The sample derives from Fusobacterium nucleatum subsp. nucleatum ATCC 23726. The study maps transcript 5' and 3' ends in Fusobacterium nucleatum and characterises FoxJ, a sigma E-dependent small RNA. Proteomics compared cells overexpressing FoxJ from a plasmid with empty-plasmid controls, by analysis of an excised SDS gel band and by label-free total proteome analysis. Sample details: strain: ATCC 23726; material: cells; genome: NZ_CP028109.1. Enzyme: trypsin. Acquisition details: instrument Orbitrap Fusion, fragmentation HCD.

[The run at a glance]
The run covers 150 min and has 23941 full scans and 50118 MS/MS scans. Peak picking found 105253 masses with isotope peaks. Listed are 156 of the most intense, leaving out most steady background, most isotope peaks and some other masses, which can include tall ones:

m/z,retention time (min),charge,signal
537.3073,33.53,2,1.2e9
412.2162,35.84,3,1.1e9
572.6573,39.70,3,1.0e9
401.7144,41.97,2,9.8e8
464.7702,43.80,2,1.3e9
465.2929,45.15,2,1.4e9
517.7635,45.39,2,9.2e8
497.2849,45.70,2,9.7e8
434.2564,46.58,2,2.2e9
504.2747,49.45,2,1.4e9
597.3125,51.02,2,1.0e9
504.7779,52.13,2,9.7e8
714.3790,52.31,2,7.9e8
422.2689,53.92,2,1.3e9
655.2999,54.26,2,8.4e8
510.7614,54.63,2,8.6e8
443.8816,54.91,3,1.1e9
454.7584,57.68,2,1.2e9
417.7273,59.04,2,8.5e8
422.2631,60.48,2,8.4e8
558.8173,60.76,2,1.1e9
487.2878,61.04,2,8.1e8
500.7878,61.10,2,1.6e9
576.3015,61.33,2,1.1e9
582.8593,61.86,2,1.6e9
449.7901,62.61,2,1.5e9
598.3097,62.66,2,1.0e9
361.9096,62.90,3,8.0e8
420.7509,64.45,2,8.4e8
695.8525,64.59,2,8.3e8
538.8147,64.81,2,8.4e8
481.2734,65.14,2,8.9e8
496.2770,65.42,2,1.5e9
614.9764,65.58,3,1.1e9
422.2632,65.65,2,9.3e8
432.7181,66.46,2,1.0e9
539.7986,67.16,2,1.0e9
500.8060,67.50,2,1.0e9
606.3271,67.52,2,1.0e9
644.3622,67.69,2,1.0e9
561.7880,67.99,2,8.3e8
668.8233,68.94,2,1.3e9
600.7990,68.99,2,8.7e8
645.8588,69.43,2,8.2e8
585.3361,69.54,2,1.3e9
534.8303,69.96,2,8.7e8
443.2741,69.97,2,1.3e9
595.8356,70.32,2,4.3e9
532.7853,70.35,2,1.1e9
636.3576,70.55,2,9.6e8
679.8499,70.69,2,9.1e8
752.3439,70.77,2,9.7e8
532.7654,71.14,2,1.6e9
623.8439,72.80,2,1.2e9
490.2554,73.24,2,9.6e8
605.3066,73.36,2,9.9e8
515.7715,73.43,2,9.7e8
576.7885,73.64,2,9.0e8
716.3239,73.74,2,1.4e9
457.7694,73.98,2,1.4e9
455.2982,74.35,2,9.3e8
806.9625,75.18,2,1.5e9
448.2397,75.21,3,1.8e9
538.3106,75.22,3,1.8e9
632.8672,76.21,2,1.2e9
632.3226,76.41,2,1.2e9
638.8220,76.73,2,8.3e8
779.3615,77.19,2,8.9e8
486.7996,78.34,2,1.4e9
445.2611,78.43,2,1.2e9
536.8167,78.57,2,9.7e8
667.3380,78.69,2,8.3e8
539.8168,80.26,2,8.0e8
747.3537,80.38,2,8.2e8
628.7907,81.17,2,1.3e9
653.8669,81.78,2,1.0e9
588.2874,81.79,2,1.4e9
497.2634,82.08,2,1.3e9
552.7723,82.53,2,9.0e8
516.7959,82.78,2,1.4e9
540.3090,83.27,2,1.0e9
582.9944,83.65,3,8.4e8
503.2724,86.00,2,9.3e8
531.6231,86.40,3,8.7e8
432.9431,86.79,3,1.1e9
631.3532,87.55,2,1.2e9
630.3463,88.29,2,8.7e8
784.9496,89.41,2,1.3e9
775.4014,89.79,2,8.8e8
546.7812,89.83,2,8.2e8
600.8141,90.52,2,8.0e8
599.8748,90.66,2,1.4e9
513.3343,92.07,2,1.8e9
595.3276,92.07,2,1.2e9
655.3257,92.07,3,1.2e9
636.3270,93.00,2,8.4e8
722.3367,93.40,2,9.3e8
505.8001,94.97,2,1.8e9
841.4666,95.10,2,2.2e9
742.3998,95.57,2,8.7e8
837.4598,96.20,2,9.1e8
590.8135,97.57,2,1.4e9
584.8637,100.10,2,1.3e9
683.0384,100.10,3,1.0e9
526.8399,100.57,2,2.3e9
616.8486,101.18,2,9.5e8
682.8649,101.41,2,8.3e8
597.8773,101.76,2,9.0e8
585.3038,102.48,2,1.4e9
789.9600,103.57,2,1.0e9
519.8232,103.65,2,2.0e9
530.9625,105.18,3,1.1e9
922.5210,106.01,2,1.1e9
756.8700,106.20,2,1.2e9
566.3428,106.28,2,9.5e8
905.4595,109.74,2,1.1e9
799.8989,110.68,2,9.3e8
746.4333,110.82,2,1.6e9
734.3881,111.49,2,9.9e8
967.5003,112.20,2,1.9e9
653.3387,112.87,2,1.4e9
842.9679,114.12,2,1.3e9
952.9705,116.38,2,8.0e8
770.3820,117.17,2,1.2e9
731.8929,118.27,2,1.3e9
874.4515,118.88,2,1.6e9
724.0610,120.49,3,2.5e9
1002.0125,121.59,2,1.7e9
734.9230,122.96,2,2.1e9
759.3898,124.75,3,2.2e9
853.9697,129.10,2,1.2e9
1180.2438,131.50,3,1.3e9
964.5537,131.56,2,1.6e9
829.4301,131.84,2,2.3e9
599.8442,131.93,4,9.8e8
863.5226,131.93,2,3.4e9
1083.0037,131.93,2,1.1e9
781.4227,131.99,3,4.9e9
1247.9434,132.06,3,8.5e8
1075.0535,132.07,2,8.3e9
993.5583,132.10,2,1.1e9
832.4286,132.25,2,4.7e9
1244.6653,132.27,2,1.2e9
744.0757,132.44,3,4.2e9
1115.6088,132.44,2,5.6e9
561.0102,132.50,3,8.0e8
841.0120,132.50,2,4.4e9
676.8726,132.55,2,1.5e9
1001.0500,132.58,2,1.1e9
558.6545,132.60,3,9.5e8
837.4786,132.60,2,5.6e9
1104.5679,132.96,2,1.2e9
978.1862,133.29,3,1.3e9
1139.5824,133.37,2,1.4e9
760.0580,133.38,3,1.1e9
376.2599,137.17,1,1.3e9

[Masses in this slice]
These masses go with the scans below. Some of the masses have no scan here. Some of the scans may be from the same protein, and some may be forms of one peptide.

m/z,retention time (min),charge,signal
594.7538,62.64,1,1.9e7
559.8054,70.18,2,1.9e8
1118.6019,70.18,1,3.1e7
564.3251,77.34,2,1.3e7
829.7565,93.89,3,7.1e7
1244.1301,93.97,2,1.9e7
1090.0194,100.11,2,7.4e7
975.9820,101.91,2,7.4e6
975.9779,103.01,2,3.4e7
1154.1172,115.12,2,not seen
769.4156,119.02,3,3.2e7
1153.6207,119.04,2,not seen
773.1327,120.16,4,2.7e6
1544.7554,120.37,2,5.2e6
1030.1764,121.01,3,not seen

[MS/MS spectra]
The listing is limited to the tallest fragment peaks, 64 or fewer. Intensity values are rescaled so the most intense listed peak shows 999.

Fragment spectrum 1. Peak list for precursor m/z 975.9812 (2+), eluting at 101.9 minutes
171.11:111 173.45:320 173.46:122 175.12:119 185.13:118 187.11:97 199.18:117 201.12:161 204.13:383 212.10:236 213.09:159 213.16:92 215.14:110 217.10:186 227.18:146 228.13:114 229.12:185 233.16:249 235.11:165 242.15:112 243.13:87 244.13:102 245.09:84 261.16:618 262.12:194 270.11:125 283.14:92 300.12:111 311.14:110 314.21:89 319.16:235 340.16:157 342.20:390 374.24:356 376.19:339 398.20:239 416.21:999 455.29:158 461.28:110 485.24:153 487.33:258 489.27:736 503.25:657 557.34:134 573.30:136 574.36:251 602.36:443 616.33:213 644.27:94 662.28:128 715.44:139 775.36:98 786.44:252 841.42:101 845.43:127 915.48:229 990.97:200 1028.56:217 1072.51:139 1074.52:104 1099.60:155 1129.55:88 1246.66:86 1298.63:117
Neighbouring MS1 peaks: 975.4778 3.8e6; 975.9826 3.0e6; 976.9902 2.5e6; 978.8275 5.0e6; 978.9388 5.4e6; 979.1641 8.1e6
Peak identities:
mz,ion
204.13,y2
319.16,y3
416.21,y4
503.25,y5
616.33,y6
786.44,y8
915.48,y9
1028.56,y10
1099.60,y11
1246.66,y12
845.43,y17++
262.12,b2
187.11,y2-NH3
398.20,y4-H2O
485.24,y5-H2O
245.09,b2-NH3
270.11,int PN[Deamidated]G
300.12,int SPD
314.21,int IIS
Candidate: FNPN[Deamidated]GSSFAIEGIISPDGK
Estimated probability: 0.95
Competing matches: none in contention

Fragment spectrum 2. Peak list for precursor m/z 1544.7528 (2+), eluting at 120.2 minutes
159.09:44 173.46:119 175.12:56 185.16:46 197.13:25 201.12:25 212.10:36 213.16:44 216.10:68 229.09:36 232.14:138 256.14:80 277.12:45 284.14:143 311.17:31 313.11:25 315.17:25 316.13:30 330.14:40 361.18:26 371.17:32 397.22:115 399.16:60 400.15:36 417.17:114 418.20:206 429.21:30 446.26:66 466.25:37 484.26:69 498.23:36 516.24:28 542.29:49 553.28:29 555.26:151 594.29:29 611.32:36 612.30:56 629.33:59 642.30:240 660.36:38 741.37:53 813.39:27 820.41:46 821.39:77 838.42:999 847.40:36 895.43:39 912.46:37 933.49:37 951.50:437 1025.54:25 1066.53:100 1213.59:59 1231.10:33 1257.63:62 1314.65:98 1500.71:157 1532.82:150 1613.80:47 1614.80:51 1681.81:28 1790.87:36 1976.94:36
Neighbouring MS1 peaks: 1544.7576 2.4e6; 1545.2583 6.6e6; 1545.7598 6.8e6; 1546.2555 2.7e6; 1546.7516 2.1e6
Peak identities:
mz,ion
175.12,y1
232.14,y2
361.18,y3
418.20,y4
555.26,y5
642.30,y6
741.37,y7
838.42,y8
951.50,y9
1066.53,y10
1213.59,y11
1314.65,y12
1500.71,y14
1613.80,y15
1976.94,y18
213.16,b2
542.29,b5
629.33,b6
912.46,b8
1025.54,b9
820.41,y8-H2O
821.39,y8-NH3
933.49,y9-H2O
611.32,b6-H2O
612.30,b6-NH3
895.43,b8-NH3
185.16,a2
197.13,int PV
201.12,int VT
216.10,int TN
229.09,int NN
256.14,int PW-CO
277.12,int FE
284.14,int PW
315.17,int VTN
316.13,int NNS
330.14,int TNN
371.17,int SPW
397.22,int PWL
417.17,int TNNS
429.21,int VTNN
484.26,int SPWL
159.09,imm. W
1614.80,y15 M+1
Candidate: IVTNNSPWLSSFEIGETFDIPVSHGEGR
Estimated probability: 0.99
Competing matches: none in contention

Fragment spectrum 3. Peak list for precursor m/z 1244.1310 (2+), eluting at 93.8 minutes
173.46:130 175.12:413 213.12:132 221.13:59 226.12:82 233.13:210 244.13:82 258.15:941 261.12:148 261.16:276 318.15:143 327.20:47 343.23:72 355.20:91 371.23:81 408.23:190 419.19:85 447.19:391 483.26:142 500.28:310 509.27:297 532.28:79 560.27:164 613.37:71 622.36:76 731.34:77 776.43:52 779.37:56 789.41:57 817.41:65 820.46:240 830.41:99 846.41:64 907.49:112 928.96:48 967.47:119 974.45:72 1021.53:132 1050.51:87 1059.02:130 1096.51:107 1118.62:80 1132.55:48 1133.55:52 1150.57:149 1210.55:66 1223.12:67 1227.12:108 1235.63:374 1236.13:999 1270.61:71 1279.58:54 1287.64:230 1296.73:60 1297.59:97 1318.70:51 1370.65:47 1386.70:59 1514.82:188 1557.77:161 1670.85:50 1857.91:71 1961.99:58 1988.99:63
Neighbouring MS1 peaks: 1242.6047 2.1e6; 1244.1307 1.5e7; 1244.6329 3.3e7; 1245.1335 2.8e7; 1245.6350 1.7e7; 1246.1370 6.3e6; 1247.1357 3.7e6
Peak identities:
mz,ion
261.16,y2
408.23,y3
509.27,y4
622.36,y5
820.46,y7
907.49,y8
1021.53,y9
1150.57,y10
1287.64,y11
1386.70,y12
1557.77,y14
1670.85,y15
928.96,y17++
1059.02,y19++
258.15,b3
371.23,b4
817.41,b8
244.13,y2-NH3
1133.55,y10-NH3
1270.61,y11-NH3
1050.51,y19-NH3++
343.23,a4
789.41,a8
233.13,int PY-CO
261.12,int PY
318.15,int PYG
447.19,int PYGE
560.27,int PYGEI
Candidate: SGLLPYGEIGNVHENSPTLTFNK
Estimated probability: 0.99
Competing matches: none in contention
Likely co-fragmented peptide: QAGASVGC[Carbamidomethyl]SRPVAETLQYLPLDR, 2+, precursor 1244.64. Ions: y1 175.12, y4 500.28, y5 613.37, y6 776.43, b10 974.45, y9 1118.62, y11 1318.70, b14 1370.65, y13 1514.82, b19 1988.99

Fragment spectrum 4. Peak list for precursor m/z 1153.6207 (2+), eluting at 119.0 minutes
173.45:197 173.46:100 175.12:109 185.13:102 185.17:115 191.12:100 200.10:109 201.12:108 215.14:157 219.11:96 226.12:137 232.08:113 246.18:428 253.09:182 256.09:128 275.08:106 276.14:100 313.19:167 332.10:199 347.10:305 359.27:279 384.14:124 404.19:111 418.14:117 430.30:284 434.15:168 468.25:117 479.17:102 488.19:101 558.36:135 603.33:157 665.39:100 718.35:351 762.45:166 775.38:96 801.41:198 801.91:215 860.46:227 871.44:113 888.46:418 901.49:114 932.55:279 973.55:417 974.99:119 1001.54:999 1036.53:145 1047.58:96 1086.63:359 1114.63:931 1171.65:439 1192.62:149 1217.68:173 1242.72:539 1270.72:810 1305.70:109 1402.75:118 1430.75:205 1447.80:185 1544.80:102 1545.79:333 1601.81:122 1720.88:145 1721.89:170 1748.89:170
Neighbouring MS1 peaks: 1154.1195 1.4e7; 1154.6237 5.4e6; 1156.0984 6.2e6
Peak identities:
mz,ion
246.18,y2
359.27,y3
430.30,y4
558.36,y5
762.45,y7
1036.53,y9
1192.62,y11
1305.70,y12
219.11,b2
603.33,b5
718.35,b6
775.38,b7
888.46,b8
1001.54,b9
1114.63,b10
1171.65,b11
1270.72,b12
1430.75,b13
1544.80,b14
1601.81,b15
801.41,b15++
1748.89,b16
871.44,b8-NH3
191.12,a2
860.46,a8
973.55,a9
1086.63,a10
1242.72,a12
1402.75,a13
1720.88,a16
185.13,int AL
200.10,int QA
275.08,int C[Carbamidomethyl]N
276.14,int FQ
313.19,int QAL
332.10,int C[Carbamidomethyl]NG
404.19,int GFQA
479.17,int C[Carbamidomethyl]NGF
801.91,b15++ M+1
1721.89,a16 M+1
Candidate: AFLDRDGLILGVC[Carbamidomethyl]NGFQALVK
Estimated probability: 0.99
Competing matches: none in contention

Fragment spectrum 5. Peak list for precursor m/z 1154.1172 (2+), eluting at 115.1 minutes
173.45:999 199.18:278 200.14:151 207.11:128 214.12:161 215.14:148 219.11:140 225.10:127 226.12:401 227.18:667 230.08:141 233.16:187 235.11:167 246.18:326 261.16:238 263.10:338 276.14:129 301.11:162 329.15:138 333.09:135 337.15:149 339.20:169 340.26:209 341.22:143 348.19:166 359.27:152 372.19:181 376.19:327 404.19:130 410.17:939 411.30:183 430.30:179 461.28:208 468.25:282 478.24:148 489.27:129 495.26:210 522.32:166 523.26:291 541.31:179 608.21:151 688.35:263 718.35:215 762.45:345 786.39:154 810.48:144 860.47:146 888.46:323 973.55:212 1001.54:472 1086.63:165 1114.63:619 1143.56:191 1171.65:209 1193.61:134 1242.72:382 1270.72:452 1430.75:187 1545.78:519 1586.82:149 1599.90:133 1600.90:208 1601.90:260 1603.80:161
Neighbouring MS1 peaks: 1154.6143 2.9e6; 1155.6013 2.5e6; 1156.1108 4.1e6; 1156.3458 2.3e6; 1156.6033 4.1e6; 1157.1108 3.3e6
Compared with scan 4, the neutral mass is about 0.99 Da heavier. The peaks in common include that scan's b10, b11, b12, b13, y2, y3, y4 and y7. Moved by the same mass: scan 4's b14 to 1545.78, y11 to 1193.61.
Peak identities:
mz,ion
246.18,y2
359.27,y3
430.30,y4
762.45,y7
1193.61,y11
219.11,b2
718.35,b6
888.46,b8
1001.54,b9
1114.63,b10
1171.65,b11
1270.72,b12
1430.75,b13
1545.78,b14
860.47,a8
973.55,a9
1086.63,a10
1242.72,a12
333.09,int C[Carbamidomethyl]N[Deamidated]G
340.26,int LIL
376.19,int FLD
404.19,int GFQA
Candidate: AFLDRDGLILGVC[Carbamidomethyl]N[Deamidated]GFQALVK
Estimated probability: 0.99
Competing matches: none in contention

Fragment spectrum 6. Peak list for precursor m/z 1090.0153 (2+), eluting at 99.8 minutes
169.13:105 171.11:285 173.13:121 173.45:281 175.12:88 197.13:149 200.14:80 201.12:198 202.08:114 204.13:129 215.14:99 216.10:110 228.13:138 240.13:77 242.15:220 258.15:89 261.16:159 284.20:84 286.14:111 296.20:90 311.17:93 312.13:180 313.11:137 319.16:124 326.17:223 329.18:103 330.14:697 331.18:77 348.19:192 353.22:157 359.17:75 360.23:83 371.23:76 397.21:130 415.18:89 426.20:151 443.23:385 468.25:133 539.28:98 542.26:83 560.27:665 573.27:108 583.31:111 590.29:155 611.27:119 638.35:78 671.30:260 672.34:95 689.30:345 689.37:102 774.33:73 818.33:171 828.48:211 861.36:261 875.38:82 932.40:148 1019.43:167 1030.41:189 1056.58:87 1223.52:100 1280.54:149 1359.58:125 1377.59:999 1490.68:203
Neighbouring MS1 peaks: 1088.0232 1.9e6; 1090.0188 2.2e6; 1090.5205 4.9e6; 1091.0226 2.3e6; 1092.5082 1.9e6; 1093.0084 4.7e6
Peak identities:
mz,ion
204.13,y2
348.19,y4
560.27,y6
861.36,y9
932.40,y10
1019.43,y11
1223.52,y13
1280.54,y14
1377.59,y15
1490.68,y16
202.08,b2
330.14,b3
443.23,b4
590.29,b5
689.37,b6
542.26,y6-H2O
671.30,y7-H2O
1359.58,y15-H2O
312.13,b3-H2O
313.11,b3-NH3
426.20,b4-NH3
573.27,b5-NH3
672.34,b6-NH3
216.10,int SQ
242.15,int QI
261.16,int IF
311.17,int SQI-H2O
329.18,int SQI
359.17,int PGGF
360.23,int IFV
Candidate: NSQIFVLPGGFSAGDEPDGSGK
Estimated probability: 0.99
Competing matches: none in contention

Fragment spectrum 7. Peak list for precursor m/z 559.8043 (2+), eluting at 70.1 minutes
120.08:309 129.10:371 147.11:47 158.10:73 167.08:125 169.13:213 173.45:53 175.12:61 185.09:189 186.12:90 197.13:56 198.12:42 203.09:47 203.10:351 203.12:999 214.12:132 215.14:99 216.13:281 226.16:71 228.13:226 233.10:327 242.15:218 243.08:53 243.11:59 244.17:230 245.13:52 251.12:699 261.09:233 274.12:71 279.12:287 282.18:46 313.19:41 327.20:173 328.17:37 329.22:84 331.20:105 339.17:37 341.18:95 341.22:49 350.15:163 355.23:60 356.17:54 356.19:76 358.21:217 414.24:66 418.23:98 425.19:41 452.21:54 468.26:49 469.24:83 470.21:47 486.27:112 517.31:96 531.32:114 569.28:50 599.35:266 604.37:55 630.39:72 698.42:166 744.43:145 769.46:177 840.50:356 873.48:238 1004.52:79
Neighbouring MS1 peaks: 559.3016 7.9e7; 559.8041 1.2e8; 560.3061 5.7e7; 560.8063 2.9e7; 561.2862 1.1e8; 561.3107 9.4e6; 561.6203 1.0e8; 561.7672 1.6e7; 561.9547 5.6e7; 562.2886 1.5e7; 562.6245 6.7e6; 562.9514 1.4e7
Peak identities:
mz,ion
147.11,y1
244.17,y2
358.21,y3
486.27,y4
599.35,y5
698.42,y6
769.46,y7
840.50,y8
279.12,b2
350.15,b3
129.10,y1-H2O
226.16,y2-H2O
341.18,y3-NH3
468.26,y4-H2O
469.24,y4-NH3
251.12,a2
242.15,int AAV
274.12,int MAA
341.22,int VLQ
355.23,int AAVL
356.19,int LQN
120.08,imm. F
Candidate: FMAAVLQNPK
Estimated probability: 0.99
Competing matches: none in contention
Likely co-fragmented peptide: IMENLTQIR, 2+, precursor 559.30. Ions: y1 175.12, b2 245.13, y4 517.31, y6 744.43, y7 873.48, y8 1004.52

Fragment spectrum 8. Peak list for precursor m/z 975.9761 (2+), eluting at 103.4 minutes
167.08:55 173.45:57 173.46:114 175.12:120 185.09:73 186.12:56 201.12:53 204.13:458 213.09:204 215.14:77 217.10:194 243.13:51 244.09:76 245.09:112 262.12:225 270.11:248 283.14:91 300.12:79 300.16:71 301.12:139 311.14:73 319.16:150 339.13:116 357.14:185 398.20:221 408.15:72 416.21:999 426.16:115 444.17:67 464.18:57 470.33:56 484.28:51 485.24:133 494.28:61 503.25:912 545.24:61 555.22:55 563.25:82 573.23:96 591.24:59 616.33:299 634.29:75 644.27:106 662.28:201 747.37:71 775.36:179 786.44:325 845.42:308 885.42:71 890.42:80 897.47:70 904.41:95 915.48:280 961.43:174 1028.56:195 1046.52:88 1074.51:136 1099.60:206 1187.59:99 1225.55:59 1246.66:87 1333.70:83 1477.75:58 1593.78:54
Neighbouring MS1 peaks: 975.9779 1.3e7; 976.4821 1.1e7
Same precursor as scan 1, but 2 min later. The peaks in common include scan 1's y5, y6, y8, y9, y10, y11, y12 and y17++.
Peak identities:
mz,ion
204.13,y2
319.16,y3
416.21,y4
503.25,y5
616.33,y6
786.44,y8
915.48,y9
1028.56,y10
1099.60,y11
1246.66,y12
1333.70,y13
1477.75,y15
845.42,y17++
262.12,b2
186.12,y2-H2O
398.20,y4-H2O
485.24,y5-H2O
897.47,y9-H2O
245.09,b2-NH3
167.08,int SP-H2O
185.09,int SP
201.12,int IS
213.09,int PN[Deamidated]
215.14,int IE-CO
243.13,int IE
270.11,int PN[Deamidated]G
300.12,int SPD
300.16,int IEG
357.14,int PN[Deamidated]GS
444.17,int PN[Deamidated]GSS
591.24,int PN[Deamidated]GSSF
Candidate: FNPN[Deamidated]GSSFAIEGIISPDGK
Estimated probability: 0.98
Competing matches: none in contention

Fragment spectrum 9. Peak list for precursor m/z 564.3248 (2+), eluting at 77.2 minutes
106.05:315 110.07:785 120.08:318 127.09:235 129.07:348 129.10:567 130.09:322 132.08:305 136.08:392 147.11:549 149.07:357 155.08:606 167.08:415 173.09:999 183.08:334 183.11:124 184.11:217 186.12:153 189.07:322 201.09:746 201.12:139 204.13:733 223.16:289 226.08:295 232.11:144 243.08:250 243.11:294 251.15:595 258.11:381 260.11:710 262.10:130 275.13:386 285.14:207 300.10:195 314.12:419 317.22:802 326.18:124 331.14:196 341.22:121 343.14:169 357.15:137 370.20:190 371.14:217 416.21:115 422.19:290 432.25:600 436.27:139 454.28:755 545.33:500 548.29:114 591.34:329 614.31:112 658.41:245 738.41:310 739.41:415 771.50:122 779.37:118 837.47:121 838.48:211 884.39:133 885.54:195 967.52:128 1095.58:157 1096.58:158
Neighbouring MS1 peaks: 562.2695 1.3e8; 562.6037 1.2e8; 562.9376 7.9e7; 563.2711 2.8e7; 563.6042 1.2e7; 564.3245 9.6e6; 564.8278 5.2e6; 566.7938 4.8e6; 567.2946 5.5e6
Peak identities:
mz,ion
147.11,y1
317.22,y3
432.25,y4
545.33,y5
658.41,y6
771.50,y7
885.54,y8
243.11,b2
357.15,b3
129.10,y1-H2O
130.09,y1-NH3
226.08,b2-NH3
Candidate: NQNLILN[Deamidated]GIK
Estimated probability: 0.98
Competing matches: none in contention

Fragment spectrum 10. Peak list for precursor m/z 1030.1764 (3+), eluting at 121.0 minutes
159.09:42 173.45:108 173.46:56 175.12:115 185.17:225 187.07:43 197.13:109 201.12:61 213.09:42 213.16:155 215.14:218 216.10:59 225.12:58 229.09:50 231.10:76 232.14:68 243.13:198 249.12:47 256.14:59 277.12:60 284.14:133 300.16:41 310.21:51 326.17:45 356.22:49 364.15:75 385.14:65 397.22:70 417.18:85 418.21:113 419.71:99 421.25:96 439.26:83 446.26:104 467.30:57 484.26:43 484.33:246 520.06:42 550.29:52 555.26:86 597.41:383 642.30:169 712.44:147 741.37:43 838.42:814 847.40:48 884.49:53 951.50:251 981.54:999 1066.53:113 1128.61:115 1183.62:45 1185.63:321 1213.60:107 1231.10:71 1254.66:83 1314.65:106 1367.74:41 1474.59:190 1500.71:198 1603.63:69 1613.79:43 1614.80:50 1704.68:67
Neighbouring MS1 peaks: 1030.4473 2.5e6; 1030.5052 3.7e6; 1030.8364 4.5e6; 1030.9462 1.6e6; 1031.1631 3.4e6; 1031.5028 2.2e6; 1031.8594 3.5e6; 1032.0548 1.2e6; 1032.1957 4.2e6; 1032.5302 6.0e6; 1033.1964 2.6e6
The same neutral mass as scan 2, in a different charge state. Shared peaks include that scan's y7, y8, y9, y10, y11, y12, y14 and y15.
Peak identities:
mz,ion
175.12,y1
232.14,y2
418.21,y4
555.26,y5
642.30,y6
741.37,y7
838.42,y8
419.71,y8++
951.50,y9
1066.53,y10
1213.60,y11
1314.65,y12
1500.71,y14
1613.79,y15
213.16,b2
185.17,a2
300.16,int EIG
310.21,int IPV
326.17,int DIP
364.15,int SFE
397.22,int PWL
484.26,int SPWL
159.09,imm. W
1614.80,y15 M+1
Candidate: IVTNNSPWLSSFEIGETFDIPVSHGEGR
Estimated probability: 0.99
Competing matches: none in contention

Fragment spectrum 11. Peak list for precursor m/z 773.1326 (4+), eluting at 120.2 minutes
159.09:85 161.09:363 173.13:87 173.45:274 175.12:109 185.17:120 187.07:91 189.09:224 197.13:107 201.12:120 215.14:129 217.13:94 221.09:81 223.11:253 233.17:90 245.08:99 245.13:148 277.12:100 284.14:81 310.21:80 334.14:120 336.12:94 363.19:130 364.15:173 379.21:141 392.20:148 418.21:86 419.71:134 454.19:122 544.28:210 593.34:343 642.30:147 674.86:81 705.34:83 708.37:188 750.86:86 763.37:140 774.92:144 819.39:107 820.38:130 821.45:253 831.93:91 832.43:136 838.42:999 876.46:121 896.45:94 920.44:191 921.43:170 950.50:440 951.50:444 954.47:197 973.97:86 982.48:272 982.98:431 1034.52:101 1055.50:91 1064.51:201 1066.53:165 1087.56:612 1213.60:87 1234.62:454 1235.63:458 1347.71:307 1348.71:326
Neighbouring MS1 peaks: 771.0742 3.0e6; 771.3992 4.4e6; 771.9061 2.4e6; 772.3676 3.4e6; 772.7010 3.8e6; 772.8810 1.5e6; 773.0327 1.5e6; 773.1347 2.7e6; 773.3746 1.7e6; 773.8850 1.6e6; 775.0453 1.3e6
Peak identities:
mz,ion
175.12,y1
418.21,y4
642.30,y6
838.42,y8
419.71,y8++
951.50,y9
1066.53,y10
1213.60,y11
750.86,y14++
708.37,b7-H2O
185.17,a2
310.21,int IPV
364.15,int SFE
159.09,imm. W
Candidate: IVTNNSPWLSSFEIGETFDIPVSHGEGR with an M+1 precursor
Estimated probability: 0.85
Competing matches: none in contention

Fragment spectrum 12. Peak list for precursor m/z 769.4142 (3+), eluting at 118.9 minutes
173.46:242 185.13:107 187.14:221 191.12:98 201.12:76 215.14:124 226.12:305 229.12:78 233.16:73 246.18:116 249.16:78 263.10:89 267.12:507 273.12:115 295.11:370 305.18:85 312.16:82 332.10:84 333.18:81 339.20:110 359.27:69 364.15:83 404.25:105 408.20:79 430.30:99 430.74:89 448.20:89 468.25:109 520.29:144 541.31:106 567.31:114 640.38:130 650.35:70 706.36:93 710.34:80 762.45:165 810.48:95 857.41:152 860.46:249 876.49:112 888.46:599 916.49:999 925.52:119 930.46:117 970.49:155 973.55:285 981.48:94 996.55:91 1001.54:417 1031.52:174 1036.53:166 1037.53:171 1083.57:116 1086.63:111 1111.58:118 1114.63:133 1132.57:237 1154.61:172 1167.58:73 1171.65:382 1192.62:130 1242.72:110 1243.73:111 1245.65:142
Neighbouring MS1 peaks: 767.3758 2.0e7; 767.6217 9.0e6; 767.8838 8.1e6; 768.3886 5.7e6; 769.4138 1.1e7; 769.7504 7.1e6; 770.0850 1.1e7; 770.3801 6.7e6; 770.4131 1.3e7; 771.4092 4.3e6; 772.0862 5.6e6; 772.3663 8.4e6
Same neutral mass as scan 4, in a different charge state and at about the same time. The peaks in common include scan 4's b10, b11, y2, y3, y4, y7, y9 and y11.
Peak identities:
mz,ion
246.18,y2
359.27,y3
430.30,y4
762.45,y7
876.49,y8
1036.53,y9
1192.62,y11
888.46,b8
1001.54,b9
1114.63,b10
1171.65,b11
930.46,b17-NH3++
191.12,a2
860.46,a8
973.55,a9
1086.63,a10
332.10,int C[Carbamidomethyl]NG
1037.53,y9 M+1
Candidate: AFLDRDGLILGVC[Carbamidomethyl]NGFQALVK
Estimated probability: 0.99
Competing matches: none in contention

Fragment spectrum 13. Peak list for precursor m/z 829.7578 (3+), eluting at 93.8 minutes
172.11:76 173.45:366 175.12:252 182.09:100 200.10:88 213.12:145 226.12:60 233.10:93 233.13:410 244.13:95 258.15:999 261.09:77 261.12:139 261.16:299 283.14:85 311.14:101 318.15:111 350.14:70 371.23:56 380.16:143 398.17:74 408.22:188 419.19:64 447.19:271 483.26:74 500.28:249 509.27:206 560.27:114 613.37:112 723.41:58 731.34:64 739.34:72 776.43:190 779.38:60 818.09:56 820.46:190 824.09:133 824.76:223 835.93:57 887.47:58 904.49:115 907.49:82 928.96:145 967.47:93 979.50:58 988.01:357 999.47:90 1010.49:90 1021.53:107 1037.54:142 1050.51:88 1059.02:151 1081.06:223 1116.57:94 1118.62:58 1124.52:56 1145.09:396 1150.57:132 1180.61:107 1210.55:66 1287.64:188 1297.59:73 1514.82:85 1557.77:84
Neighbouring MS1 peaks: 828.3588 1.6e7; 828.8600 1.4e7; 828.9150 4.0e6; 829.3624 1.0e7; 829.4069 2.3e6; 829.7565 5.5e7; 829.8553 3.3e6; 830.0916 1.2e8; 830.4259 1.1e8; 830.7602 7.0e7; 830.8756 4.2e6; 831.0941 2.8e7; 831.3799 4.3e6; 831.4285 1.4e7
Same neutral mass as scan 3, in a different charge state and at about the same time. Recurring here: that scan's y7, y8, y9, y10, y11, y14, y17++ and y19++.
Peak identities:
mz,ion
261.16,y2
408.22,y3
509.27,y4
723.41,y6
820.46,y7
907.49,y8
1021.53,y9
1150.57,y10
1287.64,y11
1557.77,y14
835.93,y15++
928.96,y17++
1010.49,y18++
1059.02,y19++
258.15,b3
371.23,b4
244.13,y2-NH3
1050.51,y19-NH3++
318.15,int PYG
350.14,int YGE
447.19,int PYGE
560.27,int PYGEI
Candidate: SGLLPYGEIGNVHENSPTLTFNK
Estimated probability: 0.99
Competing matches: none in contention
Likely co-fragmented peptide: QAGASVGC[Carbamidomethyl]SRPVAETLQYLPLDR, 3+, precursor 830.09. Ions: y1 175.12, b2 200.10, y4 500.28, y5 613.37, y6 776.43, y7 904.49, y9 1118.62, y13 1514.82

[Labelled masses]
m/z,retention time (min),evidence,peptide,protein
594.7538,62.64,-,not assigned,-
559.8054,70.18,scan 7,FMAAVLQNPK,purL
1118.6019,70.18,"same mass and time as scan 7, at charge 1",FMAAVLQNPK,purL
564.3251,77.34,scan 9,NQNLILN[Deamidated]GIK,purL
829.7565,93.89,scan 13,SGLLPYGEIGNVHENSPTLTFNK,purL
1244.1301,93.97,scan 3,SGLLPYGEIGNVHENSPTLTFNK,purL
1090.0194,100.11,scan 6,NSQIFVLPGGFSAGDEPDGSGK,purL
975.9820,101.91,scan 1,FNPN[Deamidated]GSSFAIEGIISPDGK,purL
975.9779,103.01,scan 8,FNPN[Deamidated]GSSFAIEGIISPDGK,purL
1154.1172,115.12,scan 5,AFLDRDGLILGVC[Carbamidomethyl]N[Deamidated]GFQALVK,purL
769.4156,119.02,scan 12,AFLDRDGLILGVC[Carbamidomethyl]NGFQALVK,purL
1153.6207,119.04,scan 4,AFLDRDGLILGVC[Carbamidomethyl]NGFQALVK,purL
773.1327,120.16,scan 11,IVTNNSPWLSSFEIGETFDIPVSHGEGR with an M+1 precursor,purL
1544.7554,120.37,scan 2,IVTNNSPWLSSFEIGETFDIPVSHGEGR,purL
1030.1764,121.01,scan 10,IVTNNSPWLSSFEIGETFDIPVSHGEGR,purL

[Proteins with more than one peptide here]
- Scans 1, 2, 3, 4, 5, 6, 7, 8, 9, 10, 11, 12 and 13: 7 peptides of Phosphoribosylformylglycinamidine synthase (purL, D5RA32). These scans cover residues 1040-1071, 1078-1121, 1134-1161, 1195-1213 and 1237-1246 of its 1249 residues.